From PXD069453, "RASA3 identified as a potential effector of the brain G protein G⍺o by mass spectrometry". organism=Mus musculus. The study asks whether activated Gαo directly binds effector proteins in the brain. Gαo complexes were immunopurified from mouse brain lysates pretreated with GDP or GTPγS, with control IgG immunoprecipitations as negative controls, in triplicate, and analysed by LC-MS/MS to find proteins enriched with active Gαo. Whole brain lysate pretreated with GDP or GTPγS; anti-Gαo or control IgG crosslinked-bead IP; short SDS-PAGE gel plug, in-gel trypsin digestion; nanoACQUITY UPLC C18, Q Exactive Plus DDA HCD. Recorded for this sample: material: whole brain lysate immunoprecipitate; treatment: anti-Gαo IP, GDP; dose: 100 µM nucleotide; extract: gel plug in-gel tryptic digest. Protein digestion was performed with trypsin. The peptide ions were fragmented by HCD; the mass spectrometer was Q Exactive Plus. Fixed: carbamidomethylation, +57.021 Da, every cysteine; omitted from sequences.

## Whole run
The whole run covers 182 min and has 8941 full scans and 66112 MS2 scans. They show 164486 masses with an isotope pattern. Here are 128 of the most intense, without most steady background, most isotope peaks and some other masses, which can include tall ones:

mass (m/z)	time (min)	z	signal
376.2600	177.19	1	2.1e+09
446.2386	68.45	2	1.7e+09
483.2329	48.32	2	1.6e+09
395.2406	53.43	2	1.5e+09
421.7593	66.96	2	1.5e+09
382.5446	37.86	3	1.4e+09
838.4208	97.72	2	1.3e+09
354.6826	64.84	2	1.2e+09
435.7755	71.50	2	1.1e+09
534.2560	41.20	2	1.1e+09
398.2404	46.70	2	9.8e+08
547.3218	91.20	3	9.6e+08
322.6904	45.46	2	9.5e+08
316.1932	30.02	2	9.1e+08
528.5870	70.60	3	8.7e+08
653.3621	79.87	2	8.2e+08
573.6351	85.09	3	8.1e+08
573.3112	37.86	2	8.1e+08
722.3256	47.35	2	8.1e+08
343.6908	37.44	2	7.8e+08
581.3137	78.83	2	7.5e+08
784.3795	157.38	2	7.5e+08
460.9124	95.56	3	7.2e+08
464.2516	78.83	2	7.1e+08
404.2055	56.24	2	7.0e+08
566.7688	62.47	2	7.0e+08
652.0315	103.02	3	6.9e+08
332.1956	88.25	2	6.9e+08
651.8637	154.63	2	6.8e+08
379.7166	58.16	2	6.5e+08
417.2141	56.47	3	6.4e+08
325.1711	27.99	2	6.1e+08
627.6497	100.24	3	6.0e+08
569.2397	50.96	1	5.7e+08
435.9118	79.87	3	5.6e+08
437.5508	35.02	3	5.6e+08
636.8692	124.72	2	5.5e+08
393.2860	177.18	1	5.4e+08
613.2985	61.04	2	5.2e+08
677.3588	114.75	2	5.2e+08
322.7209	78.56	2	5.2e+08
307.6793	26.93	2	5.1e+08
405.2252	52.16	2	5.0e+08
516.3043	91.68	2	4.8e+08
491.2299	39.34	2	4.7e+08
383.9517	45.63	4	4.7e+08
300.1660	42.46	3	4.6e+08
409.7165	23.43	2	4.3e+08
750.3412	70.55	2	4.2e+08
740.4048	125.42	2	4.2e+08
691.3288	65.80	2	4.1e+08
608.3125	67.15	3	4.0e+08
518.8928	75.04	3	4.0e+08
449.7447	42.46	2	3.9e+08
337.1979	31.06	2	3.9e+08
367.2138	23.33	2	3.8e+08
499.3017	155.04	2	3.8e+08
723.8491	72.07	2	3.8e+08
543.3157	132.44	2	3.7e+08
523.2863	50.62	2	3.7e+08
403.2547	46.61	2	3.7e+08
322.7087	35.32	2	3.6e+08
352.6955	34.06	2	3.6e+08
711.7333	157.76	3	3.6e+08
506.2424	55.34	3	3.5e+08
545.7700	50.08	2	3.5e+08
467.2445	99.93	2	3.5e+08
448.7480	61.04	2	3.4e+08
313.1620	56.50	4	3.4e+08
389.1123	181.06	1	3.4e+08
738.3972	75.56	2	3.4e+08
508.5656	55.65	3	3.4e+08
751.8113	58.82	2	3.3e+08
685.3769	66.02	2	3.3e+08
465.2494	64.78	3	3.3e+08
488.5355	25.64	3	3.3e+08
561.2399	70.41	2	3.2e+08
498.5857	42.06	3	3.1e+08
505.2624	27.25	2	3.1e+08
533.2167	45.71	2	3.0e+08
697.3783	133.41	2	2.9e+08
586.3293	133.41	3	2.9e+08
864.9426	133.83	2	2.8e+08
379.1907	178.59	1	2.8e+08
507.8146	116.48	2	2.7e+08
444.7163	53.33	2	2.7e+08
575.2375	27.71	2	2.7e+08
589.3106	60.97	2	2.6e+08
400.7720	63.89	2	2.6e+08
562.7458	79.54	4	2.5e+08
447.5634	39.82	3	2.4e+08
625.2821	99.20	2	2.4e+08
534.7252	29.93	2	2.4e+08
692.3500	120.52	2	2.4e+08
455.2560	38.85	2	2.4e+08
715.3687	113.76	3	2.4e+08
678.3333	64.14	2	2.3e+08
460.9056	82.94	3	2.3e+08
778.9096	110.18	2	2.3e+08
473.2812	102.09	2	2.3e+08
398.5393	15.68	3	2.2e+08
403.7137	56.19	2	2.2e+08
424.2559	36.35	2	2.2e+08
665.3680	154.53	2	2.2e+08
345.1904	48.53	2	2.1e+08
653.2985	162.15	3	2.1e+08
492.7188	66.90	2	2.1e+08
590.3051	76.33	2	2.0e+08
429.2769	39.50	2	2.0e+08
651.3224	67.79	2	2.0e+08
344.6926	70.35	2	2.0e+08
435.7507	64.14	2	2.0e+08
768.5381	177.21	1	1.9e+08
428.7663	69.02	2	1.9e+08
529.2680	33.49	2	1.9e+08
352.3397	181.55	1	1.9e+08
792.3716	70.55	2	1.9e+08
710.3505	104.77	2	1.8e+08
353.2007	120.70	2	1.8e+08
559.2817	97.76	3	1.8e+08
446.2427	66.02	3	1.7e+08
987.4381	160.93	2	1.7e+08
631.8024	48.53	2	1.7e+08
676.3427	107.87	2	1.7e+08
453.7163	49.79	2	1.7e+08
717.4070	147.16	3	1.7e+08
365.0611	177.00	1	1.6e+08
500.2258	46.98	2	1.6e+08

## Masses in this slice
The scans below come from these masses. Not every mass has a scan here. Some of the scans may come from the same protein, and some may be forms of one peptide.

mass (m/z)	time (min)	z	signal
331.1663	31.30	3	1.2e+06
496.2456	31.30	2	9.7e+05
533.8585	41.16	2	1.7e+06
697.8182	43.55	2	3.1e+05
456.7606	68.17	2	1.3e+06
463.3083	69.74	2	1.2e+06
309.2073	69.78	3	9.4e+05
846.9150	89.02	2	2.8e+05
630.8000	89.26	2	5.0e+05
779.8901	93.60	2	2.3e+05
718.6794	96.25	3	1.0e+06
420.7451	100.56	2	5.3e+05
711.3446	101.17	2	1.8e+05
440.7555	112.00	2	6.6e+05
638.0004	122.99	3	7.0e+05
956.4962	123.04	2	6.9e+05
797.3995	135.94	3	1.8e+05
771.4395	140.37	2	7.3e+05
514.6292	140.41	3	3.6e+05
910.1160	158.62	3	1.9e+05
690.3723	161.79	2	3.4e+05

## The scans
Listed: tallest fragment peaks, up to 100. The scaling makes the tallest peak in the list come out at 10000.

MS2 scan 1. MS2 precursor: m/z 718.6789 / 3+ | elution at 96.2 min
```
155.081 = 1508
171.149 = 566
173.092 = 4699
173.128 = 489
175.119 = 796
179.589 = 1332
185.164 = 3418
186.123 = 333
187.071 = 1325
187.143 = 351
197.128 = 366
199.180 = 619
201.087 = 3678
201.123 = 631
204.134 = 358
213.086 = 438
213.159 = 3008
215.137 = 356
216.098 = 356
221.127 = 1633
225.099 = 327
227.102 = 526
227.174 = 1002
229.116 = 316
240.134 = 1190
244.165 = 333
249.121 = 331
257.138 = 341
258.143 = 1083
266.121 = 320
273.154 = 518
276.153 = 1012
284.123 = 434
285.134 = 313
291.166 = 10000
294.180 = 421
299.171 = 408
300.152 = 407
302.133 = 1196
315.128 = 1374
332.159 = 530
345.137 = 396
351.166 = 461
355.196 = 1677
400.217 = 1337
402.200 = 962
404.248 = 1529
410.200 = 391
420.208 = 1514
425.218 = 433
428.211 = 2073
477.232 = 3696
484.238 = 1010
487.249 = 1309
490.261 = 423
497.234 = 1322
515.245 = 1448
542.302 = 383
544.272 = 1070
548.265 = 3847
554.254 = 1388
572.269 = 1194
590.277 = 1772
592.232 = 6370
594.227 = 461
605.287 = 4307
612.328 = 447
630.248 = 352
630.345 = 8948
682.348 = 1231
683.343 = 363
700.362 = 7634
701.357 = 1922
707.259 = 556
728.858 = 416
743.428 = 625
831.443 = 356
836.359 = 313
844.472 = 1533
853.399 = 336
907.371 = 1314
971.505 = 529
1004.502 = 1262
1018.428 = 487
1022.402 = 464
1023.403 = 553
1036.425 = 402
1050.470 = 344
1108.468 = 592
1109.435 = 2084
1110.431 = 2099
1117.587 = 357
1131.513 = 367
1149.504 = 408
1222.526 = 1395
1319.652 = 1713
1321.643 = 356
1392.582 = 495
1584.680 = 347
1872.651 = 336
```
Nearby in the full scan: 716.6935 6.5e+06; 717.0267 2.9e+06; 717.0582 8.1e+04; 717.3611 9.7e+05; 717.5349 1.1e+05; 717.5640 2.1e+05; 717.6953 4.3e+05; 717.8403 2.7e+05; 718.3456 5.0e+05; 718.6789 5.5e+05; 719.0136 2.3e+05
Best hit: unassigned
Seems to contain ions of: VLISDSLDPCCR (2+), giving 175.12 -> y1, 213.16 -> b2, 592.23 -> y4, 707.26 -> y5, 907.37 -> y7, 1022.40 -> y8, 1109.44 -> y9, 1222.53 -> y10

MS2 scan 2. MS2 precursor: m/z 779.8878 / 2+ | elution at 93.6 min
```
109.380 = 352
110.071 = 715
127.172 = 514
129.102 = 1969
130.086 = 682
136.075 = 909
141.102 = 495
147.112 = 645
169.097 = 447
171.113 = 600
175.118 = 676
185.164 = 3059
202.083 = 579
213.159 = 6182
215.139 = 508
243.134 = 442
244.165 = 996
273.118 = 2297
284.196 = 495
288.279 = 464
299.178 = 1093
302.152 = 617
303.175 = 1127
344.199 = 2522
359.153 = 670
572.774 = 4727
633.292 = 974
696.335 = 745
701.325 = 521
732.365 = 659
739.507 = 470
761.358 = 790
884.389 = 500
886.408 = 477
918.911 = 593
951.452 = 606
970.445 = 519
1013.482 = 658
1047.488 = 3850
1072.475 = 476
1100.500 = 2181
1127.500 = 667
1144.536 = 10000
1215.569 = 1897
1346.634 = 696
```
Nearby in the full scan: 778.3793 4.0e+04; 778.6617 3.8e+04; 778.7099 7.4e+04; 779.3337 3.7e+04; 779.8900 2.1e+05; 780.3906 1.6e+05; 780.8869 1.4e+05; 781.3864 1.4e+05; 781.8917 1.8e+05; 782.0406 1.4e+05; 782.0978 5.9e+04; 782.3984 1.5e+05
Best hit: VLMAPPSMVSNEQR
Confidence: secure
Source protein: Exportin-4 (Xpo4, Q9ESJ0)
Matched peaks: 141.10 -> int AP-CO, 169.10 -> int AP, 175.12 -> y1, 185.16 -> a2, 202.08 -> int SN, 213.16 -> b2, 303.18 -> y2, 344.20 -> b3, 572.77 -> y10++, 633.29 -> y5, 732.37 -> y6, 1047.49 -> y9, 1127.50 -> y10-NH3, 1144.54 -> y10, 1215.57 -> y11, 1346.63 -> y12

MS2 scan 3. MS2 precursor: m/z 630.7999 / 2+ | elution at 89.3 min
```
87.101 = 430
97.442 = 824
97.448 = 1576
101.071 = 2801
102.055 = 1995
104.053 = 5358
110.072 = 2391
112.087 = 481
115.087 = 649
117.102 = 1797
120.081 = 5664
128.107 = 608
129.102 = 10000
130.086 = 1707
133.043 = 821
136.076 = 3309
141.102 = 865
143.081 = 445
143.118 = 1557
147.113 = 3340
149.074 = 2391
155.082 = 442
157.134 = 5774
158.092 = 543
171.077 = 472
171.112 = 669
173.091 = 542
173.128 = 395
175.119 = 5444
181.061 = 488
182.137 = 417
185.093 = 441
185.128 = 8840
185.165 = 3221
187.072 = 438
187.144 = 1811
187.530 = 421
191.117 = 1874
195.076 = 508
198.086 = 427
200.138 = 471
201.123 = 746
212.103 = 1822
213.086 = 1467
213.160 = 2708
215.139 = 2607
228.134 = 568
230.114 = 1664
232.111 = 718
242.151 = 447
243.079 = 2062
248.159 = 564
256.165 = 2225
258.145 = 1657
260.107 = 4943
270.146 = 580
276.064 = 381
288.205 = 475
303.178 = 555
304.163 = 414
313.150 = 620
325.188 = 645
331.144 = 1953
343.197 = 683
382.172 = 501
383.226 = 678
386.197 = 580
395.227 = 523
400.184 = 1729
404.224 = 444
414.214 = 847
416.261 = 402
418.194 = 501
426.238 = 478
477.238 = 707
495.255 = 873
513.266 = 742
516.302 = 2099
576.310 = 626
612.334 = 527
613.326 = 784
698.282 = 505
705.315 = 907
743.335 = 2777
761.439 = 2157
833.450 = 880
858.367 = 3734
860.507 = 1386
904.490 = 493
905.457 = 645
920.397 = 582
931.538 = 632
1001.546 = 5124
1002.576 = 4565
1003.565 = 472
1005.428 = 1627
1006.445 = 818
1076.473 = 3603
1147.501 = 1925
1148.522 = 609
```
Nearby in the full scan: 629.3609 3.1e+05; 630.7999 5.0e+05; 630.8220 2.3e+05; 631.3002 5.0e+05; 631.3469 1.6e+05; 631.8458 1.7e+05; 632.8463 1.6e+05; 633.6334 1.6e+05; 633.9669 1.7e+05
Best hit: IAAFDSCTFTK
Confidence: secure
Source protein: BCAS3 microtubule associated cell migration factor (Bcas3, Q8CCN5)
Matched peaks: 120.08 -> immonium F, 129.10 -> y1-H2O, 130.09 -> y1-NH3, 133.04 -> immonium C(cam), 147.11 -> y1, 157.13 -> a2, 185.13 -> b2, 248.16 -> y2, 256.17 -> b3, 395.23 -> y3, 743.34 -> y6, 858.37 -> y7, 1005.43 -> y8, 1076.47 -> y9, 1147.50 -> y10

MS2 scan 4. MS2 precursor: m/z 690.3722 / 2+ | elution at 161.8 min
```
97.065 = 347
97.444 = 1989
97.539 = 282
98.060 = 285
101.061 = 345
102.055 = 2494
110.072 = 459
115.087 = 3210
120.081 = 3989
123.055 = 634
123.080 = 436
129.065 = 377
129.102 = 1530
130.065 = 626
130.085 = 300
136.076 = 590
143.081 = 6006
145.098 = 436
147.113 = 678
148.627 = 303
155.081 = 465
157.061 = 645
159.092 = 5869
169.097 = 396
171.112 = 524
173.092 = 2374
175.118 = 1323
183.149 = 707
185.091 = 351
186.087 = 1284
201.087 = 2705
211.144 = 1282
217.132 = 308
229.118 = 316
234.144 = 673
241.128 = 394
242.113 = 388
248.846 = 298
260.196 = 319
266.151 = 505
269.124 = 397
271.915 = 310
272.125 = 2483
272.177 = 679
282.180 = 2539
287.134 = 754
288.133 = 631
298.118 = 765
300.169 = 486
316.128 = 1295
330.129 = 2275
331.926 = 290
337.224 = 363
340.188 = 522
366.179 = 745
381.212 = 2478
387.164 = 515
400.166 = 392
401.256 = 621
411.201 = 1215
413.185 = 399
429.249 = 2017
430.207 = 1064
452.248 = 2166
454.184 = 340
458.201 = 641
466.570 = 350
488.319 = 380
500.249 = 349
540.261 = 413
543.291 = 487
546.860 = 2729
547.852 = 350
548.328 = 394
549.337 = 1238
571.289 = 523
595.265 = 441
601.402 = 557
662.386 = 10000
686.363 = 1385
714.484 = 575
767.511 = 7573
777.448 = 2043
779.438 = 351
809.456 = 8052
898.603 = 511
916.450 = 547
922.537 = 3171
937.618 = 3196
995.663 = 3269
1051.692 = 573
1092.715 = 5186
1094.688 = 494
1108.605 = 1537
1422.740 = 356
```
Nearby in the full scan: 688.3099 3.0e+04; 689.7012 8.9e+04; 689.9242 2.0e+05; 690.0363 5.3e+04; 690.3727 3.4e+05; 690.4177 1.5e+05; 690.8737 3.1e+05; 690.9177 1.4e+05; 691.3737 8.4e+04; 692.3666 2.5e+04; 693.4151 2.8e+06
Best hit: AAEWLFPLAFSK
Confidence: secure
Source protein: NAD(+) hydrolase SARM1 (Sarm1, Q6PDS3)
Matched peaks: 102.06 -> immonium E, 115.09 -> a2, 120.08 -> immonium F, 129.10 -> y1-H2O, 130.09 -> y1-NH3, 143.08 -> b2, 147.11 -> y1, 159.09 -> immonium W, 234.14 -> y2, 272.13 -> b3, 282.18 -> int PLA, 381.21 -> y3, 387.16 -> int AEW, 429.25 -> int FPLA, 430.21 -> a4, 452.25 -> y4, 458.20 -> b4, 500.25 -> int AEWL, 543.29 -> a5, 571.29 -> b5, 662.39 -> y6, 809.46 -> y7, 922.54 -> y8, 1108.61 -> y9

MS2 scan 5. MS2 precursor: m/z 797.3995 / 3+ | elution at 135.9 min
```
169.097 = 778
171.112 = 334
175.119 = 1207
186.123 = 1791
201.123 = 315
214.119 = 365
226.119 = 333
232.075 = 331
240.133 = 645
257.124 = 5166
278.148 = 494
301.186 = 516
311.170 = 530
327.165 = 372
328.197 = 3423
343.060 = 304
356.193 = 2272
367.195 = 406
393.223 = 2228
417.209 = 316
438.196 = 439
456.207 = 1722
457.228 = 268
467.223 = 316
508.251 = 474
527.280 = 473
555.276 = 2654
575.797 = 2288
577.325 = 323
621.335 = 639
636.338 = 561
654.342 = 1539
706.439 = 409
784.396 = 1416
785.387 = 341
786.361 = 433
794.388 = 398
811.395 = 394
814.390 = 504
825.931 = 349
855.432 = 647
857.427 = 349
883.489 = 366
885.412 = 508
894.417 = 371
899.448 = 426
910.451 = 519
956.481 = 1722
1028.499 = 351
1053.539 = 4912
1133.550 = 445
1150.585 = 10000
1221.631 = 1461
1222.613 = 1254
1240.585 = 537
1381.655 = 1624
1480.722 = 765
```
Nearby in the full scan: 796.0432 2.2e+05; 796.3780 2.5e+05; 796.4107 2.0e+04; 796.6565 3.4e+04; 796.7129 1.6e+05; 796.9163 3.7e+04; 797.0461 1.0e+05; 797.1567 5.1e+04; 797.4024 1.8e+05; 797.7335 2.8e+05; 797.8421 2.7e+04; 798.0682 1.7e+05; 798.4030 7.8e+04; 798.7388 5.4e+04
Best hit: no peptide assigned

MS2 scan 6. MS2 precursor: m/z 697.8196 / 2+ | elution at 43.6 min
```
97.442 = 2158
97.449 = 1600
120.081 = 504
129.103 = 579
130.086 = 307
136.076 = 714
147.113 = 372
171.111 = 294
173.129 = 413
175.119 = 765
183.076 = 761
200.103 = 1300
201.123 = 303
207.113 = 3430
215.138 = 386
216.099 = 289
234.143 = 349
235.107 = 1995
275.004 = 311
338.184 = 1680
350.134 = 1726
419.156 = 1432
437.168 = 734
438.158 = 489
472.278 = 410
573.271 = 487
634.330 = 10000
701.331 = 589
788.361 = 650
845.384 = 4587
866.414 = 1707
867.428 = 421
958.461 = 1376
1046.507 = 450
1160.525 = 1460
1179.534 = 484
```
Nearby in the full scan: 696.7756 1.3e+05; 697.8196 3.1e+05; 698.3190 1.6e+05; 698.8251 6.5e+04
Best hit: SFDSLGSQSSHSR
Confidence: secure
Source protein: Rho guanine nucleotide exchange factor 7 (Arhgef7, Q9ES28)
Matched peaks: 120.08 -> immonium F, 171.11 -> int LG, 173.13 -> int SL-CO, 175.12 -> y1, 201.12 -> int SL, 207.11 -> a2, 216.10 -> int SQ, 235.11 -> b2, 350.13 -> b3, 419.16 -> b4-H2O, 437.17 -> b4, 573.27 -> y5, 701.33 -> y6, 788.36 -> y7, 845.38 -> y8, 958.46 -> y9, 1160.53 -> y11

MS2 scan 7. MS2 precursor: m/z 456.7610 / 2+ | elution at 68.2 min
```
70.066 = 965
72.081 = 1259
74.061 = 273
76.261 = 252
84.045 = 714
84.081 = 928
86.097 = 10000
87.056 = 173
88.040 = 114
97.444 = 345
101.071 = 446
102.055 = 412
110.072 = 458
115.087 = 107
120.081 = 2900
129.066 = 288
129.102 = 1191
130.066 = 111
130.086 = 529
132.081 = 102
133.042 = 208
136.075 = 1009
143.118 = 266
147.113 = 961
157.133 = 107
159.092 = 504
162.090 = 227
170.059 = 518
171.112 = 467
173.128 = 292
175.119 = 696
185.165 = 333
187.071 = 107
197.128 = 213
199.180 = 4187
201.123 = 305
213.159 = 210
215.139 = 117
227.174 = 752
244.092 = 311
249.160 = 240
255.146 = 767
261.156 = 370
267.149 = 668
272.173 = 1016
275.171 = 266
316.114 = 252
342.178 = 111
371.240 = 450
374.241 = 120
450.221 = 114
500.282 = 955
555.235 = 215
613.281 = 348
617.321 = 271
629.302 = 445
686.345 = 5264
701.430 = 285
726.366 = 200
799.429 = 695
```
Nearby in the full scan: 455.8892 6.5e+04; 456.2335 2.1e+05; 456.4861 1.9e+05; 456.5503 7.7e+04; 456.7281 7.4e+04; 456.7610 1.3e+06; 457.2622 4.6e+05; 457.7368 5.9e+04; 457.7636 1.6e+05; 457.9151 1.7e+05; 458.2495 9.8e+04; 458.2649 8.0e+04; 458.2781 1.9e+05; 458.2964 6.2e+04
Best hit: LLGEEVPR
Confidence: secure
Source protein: NAD(+) hydrolase SARM1 (Sarm1, Q6PDS3)
Matched peaks: 70.07 -> immonium P, 72.08 -> immonium V, 84.05 -> immonium E-H2O, 86.10 -> immonium L/I, 102.06 -> immonium E, 143.12 -> int LG-CO, 171.11 -> int LG, 175.12 -> y1, 187.07 -> int GE, 197.13 -> int VP, 199.18 -> a2, 227.17 -> b2, 255.15 -> y2-NH3, 272.17 -> y2, 316.11 -> int GEE, 371.24 -> y3, 500.28 -> y4, 686.35 -> y6, 799.43 -> y7

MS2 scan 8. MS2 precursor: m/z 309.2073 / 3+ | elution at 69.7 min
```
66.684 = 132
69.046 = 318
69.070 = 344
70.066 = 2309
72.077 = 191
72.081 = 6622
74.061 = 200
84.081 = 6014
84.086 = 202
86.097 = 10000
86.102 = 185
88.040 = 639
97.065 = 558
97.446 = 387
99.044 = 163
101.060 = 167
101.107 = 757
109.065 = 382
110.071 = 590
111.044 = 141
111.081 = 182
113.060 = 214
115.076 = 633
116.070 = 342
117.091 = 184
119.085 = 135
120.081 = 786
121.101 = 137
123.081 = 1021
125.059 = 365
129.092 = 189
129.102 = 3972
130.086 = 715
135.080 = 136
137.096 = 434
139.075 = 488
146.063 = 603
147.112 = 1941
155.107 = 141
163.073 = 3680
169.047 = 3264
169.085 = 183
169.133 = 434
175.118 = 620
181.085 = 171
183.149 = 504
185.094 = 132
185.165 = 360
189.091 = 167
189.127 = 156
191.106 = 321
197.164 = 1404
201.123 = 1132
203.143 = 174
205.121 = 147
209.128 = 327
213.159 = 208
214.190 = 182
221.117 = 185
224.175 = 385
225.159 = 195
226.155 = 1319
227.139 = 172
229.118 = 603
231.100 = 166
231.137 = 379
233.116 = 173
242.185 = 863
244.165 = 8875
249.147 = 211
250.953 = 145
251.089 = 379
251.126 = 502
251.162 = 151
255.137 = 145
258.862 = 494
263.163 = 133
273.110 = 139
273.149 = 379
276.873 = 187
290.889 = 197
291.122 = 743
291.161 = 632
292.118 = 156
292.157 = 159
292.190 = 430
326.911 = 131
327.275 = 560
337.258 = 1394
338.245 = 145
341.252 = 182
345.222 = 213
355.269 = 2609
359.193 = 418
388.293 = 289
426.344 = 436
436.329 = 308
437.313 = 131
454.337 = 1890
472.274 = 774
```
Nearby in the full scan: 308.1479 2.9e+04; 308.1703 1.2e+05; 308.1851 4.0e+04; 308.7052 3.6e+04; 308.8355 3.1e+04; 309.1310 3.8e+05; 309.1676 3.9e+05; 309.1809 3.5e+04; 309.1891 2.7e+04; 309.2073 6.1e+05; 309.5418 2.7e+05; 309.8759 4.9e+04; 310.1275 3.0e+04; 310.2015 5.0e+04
Best hit: KLIVLDPK
Confidence: secure
Source protein: Calcium/calmodulin-dependent protein kinase type IV (Camk4, P08414)
Matched peaks: 70.07 -> immonium P, 72.08 -> immonium V, 74.06 -> y1++, 84.08 -> immonium K-NH3, 86.10 -> immonium L/I, 88.04 -> immonium D, 101.11 -> a1, 129.10 -> y1-H2O, 130.09 -> y1-NH3, 147.11 -> y1, 169.13 -> b3-H2O++, 185.17 -> int IV-CO, 201.12 -> int LD-CO, 213.16 -> int IV, 214.19 -> a2, 224.18 -> b2-H2O, 225.16 -> b2-NH3, 226.16 -> y2-H2O, 227.14 -> y2-NH3, 229.12 -> int LD, 242.19 -> b2, 244.17 -> y2, 327.28 -> a3, 337.26 -> b3-H2O, 338.25 -> b3-NH3, 355.27 -> b3, 359.19 -> y3, 426.34 -> a4, 436.33 -> b4-H2O, 437.31 -> b4-NH3, 454.34 -> b4, 472.27 -> y4

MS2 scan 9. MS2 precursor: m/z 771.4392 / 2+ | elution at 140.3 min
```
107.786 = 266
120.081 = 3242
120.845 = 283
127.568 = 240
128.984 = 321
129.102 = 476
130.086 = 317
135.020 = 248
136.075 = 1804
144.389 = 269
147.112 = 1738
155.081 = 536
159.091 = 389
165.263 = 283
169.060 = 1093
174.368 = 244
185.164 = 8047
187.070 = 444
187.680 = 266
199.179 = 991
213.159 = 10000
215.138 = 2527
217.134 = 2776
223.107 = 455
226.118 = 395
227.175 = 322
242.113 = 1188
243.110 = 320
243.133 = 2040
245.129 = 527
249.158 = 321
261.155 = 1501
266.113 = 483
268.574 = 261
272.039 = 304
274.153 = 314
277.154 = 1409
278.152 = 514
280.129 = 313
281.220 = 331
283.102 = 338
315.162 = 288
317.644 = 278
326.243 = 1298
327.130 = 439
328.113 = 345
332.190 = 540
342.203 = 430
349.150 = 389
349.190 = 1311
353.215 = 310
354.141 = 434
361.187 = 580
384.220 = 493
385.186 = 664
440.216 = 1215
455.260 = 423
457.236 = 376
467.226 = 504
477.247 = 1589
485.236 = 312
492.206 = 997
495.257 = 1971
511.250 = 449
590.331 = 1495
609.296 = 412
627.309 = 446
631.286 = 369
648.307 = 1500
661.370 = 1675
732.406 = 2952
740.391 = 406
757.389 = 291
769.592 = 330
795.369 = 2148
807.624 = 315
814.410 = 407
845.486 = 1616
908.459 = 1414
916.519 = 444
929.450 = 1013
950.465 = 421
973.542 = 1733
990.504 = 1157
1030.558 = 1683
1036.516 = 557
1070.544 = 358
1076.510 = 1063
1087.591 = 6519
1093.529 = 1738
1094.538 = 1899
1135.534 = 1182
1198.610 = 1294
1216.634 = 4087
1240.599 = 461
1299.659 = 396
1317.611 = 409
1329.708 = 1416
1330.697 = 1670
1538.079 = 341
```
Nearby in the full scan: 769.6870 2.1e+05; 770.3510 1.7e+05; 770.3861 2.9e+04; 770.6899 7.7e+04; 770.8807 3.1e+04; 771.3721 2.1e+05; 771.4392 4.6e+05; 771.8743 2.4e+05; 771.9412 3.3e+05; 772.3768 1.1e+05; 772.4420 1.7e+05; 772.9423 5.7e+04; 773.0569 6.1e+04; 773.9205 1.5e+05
Best hit: VIIEGGGALAALQAMK
Confidence: secure
Source protein: Armadillo repeat-containing protein 6 (Armc6, Q8BNU0)
Matched peaks: 129.10 -> y1-H2O, 130.09 -> y1-NH3, 147.11 -> y1, 169.06 -> int EG-H2O, 185.16 -> a2, 187.07 -> int EG, 199.18 -> int II-CO, 213.16 -> b2, 215.14 -> int IE-CO, 227.18 -> int II, 243.11 -> int GGGA, 243.13 -> int IE, 278.15 -> y2, 326.24 -> b3, 349.19 -> y3, 384.22 -> int AALQ, 477.25 -> y4, 590.33 -> y5, 661.37 -> y6, 732.41 -> y7, 845.49 -> y8, 916.52 -> y9, 973.54 -> y10, 1030.56 -> y11, 1087.59 -> y12, 1198.61 -> y13-H2O, 1216.63 -> y13, 1329.71 -> y14

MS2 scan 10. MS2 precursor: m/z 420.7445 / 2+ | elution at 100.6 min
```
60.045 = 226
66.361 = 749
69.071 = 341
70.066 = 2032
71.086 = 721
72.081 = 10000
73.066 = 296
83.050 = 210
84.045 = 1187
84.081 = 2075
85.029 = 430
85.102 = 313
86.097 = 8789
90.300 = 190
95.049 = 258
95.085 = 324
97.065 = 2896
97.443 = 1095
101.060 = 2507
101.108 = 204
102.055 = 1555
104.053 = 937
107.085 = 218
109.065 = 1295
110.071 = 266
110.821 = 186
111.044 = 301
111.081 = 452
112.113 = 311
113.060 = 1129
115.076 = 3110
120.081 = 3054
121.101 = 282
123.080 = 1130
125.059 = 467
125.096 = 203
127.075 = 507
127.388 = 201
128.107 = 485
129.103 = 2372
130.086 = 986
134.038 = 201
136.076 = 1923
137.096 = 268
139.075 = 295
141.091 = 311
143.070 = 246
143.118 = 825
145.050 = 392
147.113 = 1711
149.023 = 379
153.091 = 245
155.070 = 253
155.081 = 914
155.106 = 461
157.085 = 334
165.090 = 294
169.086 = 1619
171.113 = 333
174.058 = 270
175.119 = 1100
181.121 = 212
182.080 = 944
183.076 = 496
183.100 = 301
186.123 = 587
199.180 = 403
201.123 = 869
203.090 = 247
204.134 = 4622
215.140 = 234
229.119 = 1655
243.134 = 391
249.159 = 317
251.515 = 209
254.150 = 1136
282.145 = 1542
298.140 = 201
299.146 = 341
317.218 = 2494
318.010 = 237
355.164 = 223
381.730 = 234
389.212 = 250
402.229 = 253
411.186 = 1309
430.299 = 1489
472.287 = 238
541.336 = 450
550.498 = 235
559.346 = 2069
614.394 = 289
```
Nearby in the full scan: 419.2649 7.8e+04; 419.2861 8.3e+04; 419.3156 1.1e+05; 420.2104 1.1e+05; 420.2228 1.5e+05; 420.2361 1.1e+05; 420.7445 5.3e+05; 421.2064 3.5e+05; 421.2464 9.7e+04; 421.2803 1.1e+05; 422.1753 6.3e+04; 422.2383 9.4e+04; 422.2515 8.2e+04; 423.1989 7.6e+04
Best hit: [Gln->pyro-Glu]-QAVELLGK
Confidence: secure
Source protein: Gamma-soluble NSF attachment protein (Napg, Q9CWZ7)
Matched peaks: 72.08 -> immonium V, 84.05 -> a1, 84.08 -> immonium K-NH3, 86.10 -> immonium L/I, 101.11 -> immonium K, 102.06 -> immonium E, 129.10 -> y1-H2O, 130.09 -> y1-NH3, 143.12 -> int AV-CO, 147.11 -> y1, 155.08 -> a2, 171.11 -> int AV, 183.08 -> b2, 186.12 -> y2-H2O, 201.12 -> int VE-CO, 204.13 -> y2, 215.14 -> int EL-CO, 229.12 -> int VE, 243.13 -> int EL, 254.15 -> a3, 282.15 -> b3, 317.22 -> y3, 411.19 -> b4, 430.30 -> y4, 541.34 -> y5-H2O, 559.35 -> y5

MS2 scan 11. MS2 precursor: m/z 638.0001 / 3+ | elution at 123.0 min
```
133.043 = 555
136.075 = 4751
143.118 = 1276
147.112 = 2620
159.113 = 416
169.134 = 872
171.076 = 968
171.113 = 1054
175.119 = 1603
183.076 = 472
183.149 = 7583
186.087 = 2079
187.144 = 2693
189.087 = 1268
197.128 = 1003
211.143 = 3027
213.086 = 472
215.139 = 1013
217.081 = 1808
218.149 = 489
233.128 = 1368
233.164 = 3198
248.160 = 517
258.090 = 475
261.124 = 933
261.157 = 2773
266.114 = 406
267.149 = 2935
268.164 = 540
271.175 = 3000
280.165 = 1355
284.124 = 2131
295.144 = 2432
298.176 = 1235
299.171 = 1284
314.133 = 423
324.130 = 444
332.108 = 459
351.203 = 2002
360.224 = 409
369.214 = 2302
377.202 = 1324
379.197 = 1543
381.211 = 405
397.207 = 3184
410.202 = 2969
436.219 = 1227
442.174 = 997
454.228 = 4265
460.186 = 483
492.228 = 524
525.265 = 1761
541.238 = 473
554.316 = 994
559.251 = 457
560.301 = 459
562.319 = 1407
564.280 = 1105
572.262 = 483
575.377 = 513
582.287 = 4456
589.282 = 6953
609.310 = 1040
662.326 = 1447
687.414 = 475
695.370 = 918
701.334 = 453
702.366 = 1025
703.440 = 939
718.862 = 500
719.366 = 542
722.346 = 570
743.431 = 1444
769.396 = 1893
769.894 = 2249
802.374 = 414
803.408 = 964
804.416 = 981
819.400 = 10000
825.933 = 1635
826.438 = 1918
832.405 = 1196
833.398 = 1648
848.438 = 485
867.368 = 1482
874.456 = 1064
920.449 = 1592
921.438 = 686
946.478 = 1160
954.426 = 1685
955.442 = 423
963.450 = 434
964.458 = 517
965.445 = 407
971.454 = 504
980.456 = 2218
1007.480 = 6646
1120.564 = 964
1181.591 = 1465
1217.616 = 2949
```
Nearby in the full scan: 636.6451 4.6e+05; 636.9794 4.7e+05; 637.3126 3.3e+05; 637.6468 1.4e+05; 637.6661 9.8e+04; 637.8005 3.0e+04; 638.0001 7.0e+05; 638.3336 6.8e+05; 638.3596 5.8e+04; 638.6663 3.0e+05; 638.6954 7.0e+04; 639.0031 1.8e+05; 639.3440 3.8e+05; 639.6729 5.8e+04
Best hit: [Gln->pyro-Glu]-QATLGAGLPISTPCTTVNK
Confidence: secure
Source protein: Acetyl-CoA acetyltransferase, mitochondrial (Acat1, Q8QZT1)
Matched peaks: 133.04 -> immonium C(cam), 147.11 -> y1, 183.08 -> b2, 186.09 -> int GAG, 261.16 -> y2, 266.11 -> b3-H2O, 268.16 -> int GLP, 280.17 -> int PIS-H2O, 284.12 -> b3, 298.18 -> int PIS, 299.17 -> int LGAG, 360.22 -> y3, 369.21 -> a4, 379.20 -> b4-H2O, 397.21 -> b4, 410.20 -> y7++, 436.22 -> b5-H2O, 454.23 -> b5, 460.19 -> int TPCT, 525.27 -> b6, 559.25 -> int PCTTV, 562.32 -> y5, 564.28 -> b7-H2O, 582.29 -> b7, 609.31 -> y11++, 695.37 -> b8, 722.35 -> y6, 802.37 -> y7-NH3, 819.40 -> y7, 920.45 -> y8, 1007.48 -> y9, 1120.56 -> y10, 1217.62 -> y11
Another precursor seems to contribute: LFTFHADICTLPDTEK (3+), giving 377.20 -> y3, 492.23 -> y4, 589.28 -> y5, 702.37 -> y6, 803.41 -> y7

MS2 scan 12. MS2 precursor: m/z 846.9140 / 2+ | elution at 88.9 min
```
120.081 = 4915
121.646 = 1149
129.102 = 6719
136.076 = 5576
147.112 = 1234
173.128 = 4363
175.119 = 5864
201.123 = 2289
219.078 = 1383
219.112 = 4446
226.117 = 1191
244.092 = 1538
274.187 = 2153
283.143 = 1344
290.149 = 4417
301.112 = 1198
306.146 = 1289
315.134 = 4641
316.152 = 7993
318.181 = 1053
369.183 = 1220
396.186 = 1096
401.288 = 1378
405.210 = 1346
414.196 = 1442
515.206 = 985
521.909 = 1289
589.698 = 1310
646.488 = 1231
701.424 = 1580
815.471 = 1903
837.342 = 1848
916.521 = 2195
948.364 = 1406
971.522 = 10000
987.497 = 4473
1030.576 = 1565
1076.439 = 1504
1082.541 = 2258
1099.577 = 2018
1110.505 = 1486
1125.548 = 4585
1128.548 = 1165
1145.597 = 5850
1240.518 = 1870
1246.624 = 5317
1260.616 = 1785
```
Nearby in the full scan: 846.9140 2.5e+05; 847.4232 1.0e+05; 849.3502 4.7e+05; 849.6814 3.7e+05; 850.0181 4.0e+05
Best hit: SLDMTDNTNSQLVVR
Confidence: secure
Source protein: Rho guanine nucleotide exchange factor 7 (Arhgef7, Q9ES28)
Matched peaks: 173.13 -> a2, 175.12 -> y1, 201.12 -> b2, 274.19 -> y2, 316.15 -> b3, 701.42 -> y6, 815.47 -> y7, 916.52 -> y8, 1030.58 -> y9, 1128.55 -> y10-NH3, 1145.60 -> y10, 1246.62 -> y11
Another precursor seems to contribute: FAAYFQQGDMESNGK (2+), giving 147.11 -> y1, 219.11 -> b2, 290.15 -> b3, 405.21 -> y4, 837.34 -> y8, 1240.52 -> y11

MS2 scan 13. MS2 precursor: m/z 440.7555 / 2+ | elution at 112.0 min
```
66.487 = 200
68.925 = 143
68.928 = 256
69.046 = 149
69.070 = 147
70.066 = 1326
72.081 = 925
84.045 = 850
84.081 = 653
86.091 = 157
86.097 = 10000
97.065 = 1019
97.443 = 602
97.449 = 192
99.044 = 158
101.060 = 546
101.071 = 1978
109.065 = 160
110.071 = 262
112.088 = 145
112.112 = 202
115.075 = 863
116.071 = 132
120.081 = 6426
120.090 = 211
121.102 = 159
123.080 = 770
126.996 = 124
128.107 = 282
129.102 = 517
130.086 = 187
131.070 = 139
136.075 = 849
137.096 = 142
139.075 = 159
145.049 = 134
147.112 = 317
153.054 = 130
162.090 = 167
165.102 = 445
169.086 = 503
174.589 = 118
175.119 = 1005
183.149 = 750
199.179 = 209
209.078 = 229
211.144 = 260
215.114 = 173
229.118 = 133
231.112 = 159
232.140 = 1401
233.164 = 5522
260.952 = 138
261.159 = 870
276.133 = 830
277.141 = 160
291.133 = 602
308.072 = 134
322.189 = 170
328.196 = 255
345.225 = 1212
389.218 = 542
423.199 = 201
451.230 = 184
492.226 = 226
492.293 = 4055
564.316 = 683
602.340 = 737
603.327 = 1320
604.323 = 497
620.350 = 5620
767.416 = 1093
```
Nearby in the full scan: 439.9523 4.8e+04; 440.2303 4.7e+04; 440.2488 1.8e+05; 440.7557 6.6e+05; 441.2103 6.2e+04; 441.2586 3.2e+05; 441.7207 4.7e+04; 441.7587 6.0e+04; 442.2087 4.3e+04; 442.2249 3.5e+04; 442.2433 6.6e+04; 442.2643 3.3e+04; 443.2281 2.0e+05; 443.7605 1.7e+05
Best hit: LFQFIGR
Confidence: secure
Source protein: Vacuolar protein sorting-associated protein 18 homolog (Vps18, Q8R307)
Matched peaks: 84.05 -> immonium Q-NH3, 86.10 -> immonium L/I, 101.07 -> immonium Q, 112.09 -> immonium R-NH3, 120.08 -> immonium F, 175.12 -> y1, 215.11 -> y2-NH3, 232.14 -> y2, 233.16 -> a2, 261.16 -> b2, 276.13 -> int FQ, 328.20 -> y3-NH3, 345.23 -> y3, 389.22 -> b3, 423.20 -> int FQF, 492.29 -> y4, 603.33 -> y5-NH3, 620.35 -> y5, 767.42 -> y6

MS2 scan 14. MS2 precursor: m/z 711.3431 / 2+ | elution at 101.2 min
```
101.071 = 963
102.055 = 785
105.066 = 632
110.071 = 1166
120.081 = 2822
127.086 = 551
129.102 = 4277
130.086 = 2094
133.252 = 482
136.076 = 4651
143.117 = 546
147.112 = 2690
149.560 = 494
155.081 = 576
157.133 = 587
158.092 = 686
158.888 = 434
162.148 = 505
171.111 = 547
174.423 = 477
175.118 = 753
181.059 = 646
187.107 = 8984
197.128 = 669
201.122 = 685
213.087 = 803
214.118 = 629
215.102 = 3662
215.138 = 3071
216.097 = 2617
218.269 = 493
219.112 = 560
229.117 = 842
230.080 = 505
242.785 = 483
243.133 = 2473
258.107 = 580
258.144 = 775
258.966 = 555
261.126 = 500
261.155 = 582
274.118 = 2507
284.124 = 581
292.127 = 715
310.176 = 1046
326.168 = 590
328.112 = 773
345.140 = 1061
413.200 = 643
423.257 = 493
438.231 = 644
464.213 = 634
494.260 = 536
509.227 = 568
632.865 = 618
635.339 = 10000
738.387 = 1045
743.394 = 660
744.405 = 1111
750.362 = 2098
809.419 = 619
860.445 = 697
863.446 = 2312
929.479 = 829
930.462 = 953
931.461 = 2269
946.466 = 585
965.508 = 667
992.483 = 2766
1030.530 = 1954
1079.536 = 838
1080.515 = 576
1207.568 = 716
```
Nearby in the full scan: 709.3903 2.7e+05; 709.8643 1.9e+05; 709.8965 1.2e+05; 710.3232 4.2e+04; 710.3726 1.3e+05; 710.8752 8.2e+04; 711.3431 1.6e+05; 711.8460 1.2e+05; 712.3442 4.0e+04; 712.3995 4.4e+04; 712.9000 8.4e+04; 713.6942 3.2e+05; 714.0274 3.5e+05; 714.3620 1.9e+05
Best hit: DVSQELDPDLYK
Confidence: secure
Source protein: Islet cell autoantigen 1 (Ica1, P97411)
Matched peaks: 101.07 -> immonium Q, 102.06 -> immonium E, 129.10 -> y1-H2O, 130.09 -> y1-NH3, 136.08 -> immonium Y, 147.11 -> y1, 187.11 -> a2, 201.12 -> int LD-CO, 213.09 -> int DP, 215.10 -> b2, 215.14 -> int EL-CO, 216.10 -> int SQ, 229.12 -> int LD, 243.13 -> int EL, 258.11 -> int QE, 284.12 -> b3-H2O, 310.18 -> y2, 326.17 -> int LDP, 328.11 -> int DPD, 345.14 -> int SQE, 423.26 -> y3, 635.34 -> y5, 750.36 -> y6, 863.45 -> y7, 992.48 -> y8, 1207.57 -> y10

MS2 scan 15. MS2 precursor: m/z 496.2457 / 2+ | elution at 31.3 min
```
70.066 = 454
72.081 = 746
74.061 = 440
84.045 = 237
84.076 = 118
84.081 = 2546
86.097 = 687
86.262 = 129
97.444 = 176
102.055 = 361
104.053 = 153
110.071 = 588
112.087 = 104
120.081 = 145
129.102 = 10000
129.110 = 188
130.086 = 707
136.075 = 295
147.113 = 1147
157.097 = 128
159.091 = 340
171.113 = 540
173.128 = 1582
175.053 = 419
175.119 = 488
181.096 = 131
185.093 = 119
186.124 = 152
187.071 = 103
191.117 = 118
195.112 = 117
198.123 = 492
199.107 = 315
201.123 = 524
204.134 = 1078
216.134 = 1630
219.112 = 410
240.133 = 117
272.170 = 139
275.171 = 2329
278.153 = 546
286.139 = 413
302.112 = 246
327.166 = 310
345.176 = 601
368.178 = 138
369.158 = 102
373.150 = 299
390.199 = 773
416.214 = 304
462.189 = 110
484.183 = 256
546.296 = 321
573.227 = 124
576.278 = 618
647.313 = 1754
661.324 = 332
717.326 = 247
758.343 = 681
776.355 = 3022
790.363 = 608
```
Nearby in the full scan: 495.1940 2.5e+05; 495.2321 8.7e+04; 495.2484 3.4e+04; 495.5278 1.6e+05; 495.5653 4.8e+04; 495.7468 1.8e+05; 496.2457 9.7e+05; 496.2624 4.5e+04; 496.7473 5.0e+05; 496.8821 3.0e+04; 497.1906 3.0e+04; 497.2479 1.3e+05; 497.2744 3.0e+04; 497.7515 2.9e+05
Best hit: SKEAWDAGK
Confidence: secure
Source protein: Acetyl-CoA acetyltransferase, mitochondrial (Acat1, Q8QZT1)
Matched peaks: 84.05 -> immonium E-H2O, 84.08 -> immonium K-NH3, 102.06 -> immonium E, 129.10 -> y1-H2O, 130.09 -> y1-NH3, 147.11 -> y1, 159.09 -> immonium W, 186.12 -> y2-H2O, 198.12 -> b2-H2O, 199.11 -> b2-NH3, 204.13 -> y2, 216.13 -> b2, 275.17 -> y3, 327.17 -> b3-H2O, 345.18 -> b3, 373.15 -> int AWD, 390.20 -> y4, 416.21 -> b4, 576.28 -> y5, 647.31 -> y6, 717.33 -> b6, 758.34 -> y7-H2O, 776.36 -> y7

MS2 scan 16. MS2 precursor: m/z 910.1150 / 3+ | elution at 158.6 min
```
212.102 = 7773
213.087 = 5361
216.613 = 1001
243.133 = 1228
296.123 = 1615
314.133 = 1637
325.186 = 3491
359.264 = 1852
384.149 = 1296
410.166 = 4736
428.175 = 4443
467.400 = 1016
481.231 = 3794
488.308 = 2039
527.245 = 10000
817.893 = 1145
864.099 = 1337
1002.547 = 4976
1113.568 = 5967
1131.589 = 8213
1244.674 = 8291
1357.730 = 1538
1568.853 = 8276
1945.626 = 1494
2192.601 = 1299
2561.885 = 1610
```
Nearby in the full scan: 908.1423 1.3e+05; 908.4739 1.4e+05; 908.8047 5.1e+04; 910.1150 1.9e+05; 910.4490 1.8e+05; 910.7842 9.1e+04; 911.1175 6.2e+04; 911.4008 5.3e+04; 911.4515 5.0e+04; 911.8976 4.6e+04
Best hit: [Delta:H(2)C(2)]-DATNVGDEGGFAPNILENSEALELVK
Confidence: uncertain
Source protein: Gamma-enolase (Eno2, P17183), if the peptide is right
Matched peaks: 212.10 -> int PN, 213.09 -> b2, 243.13 -> int LE, 296.12 -> b3-H2O, 314.13 -> b3, 325.19 -> int PNI, 359.26 -> y3, 410.17 -> b4-H2O, 428.18 -> b4, 488.31 -> y4, 527.25 -> b5, 1002.55 -> y9, 1113.57 -> y10-H2O, 1131.59 -> y10, 1244.67 -> y11, 1568.85 -> y14

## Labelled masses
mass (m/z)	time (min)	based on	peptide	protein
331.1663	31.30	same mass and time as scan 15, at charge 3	SKEAWDAGK	Acat1
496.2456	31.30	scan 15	SKEAWDAGK	Acat1
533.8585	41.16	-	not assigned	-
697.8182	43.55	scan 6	SFDSLGSQSSHSR	Arhgef7
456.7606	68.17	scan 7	LLGEEVPR	Sarm1
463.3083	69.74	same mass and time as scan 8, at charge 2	KLIVLDPK	Camk4
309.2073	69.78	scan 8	KLIVLDPK	Camk4
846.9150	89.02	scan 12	SLDMTDNTNSQLVVR	Arhgef7
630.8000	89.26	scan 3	IAAFDSCTFTK	Bcas3
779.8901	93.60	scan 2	VLMAPPSMVSNEQR	Xpo4
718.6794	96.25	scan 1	not assigned	-
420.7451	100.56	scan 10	[Gln->pyro-Glu]-QAVELLGK	Napg
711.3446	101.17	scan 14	DVSQELDPDLYK	Ica1
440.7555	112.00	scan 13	LFQFIGR	Vps18
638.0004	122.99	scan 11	[Gln->pyro-Glu]-QATLGAGLPISTPCTTVNK	Acat1
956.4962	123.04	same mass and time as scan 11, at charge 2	[Gln->pyro-Glu]-QATLGAGLPISTPCTTVNK	Acat1
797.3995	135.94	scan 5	not assigned	-
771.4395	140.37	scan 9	VIIEGGGALAALQAMK	Armc6
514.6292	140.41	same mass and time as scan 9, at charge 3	VIIEGGGALAALQAMK	Armc6
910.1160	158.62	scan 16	[Delta:H(2)C(2)]-DATNVGDEGGFAPNILENSEALELVK (only a guess)	Eno2, if the peptide is right
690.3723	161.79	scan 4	AAEWLFPLAFSK	Sarm1

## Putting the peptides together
- Scans 4 and 7: 2 peptides of NAD(+) hydrolase SARM1 (Sarm1, Q6PDS3). These scans cover residues 250-261 and 396-403 of its 724 residues.
- Scans 6 and 12: 2 peptides of Rho guanine nucleotide exchange factor 7 (Arhgef7, Q9ES28). These scans cover residues 132-144 and 155-169 of its 862 residues.
- Scans 11 and 15: 2 peptides of Acetyl-CoA acetyltransferase, mitochondrial (Acat1, Q8QZT1). These scans cover residues 103-121 and 219-227 of its 424 residues.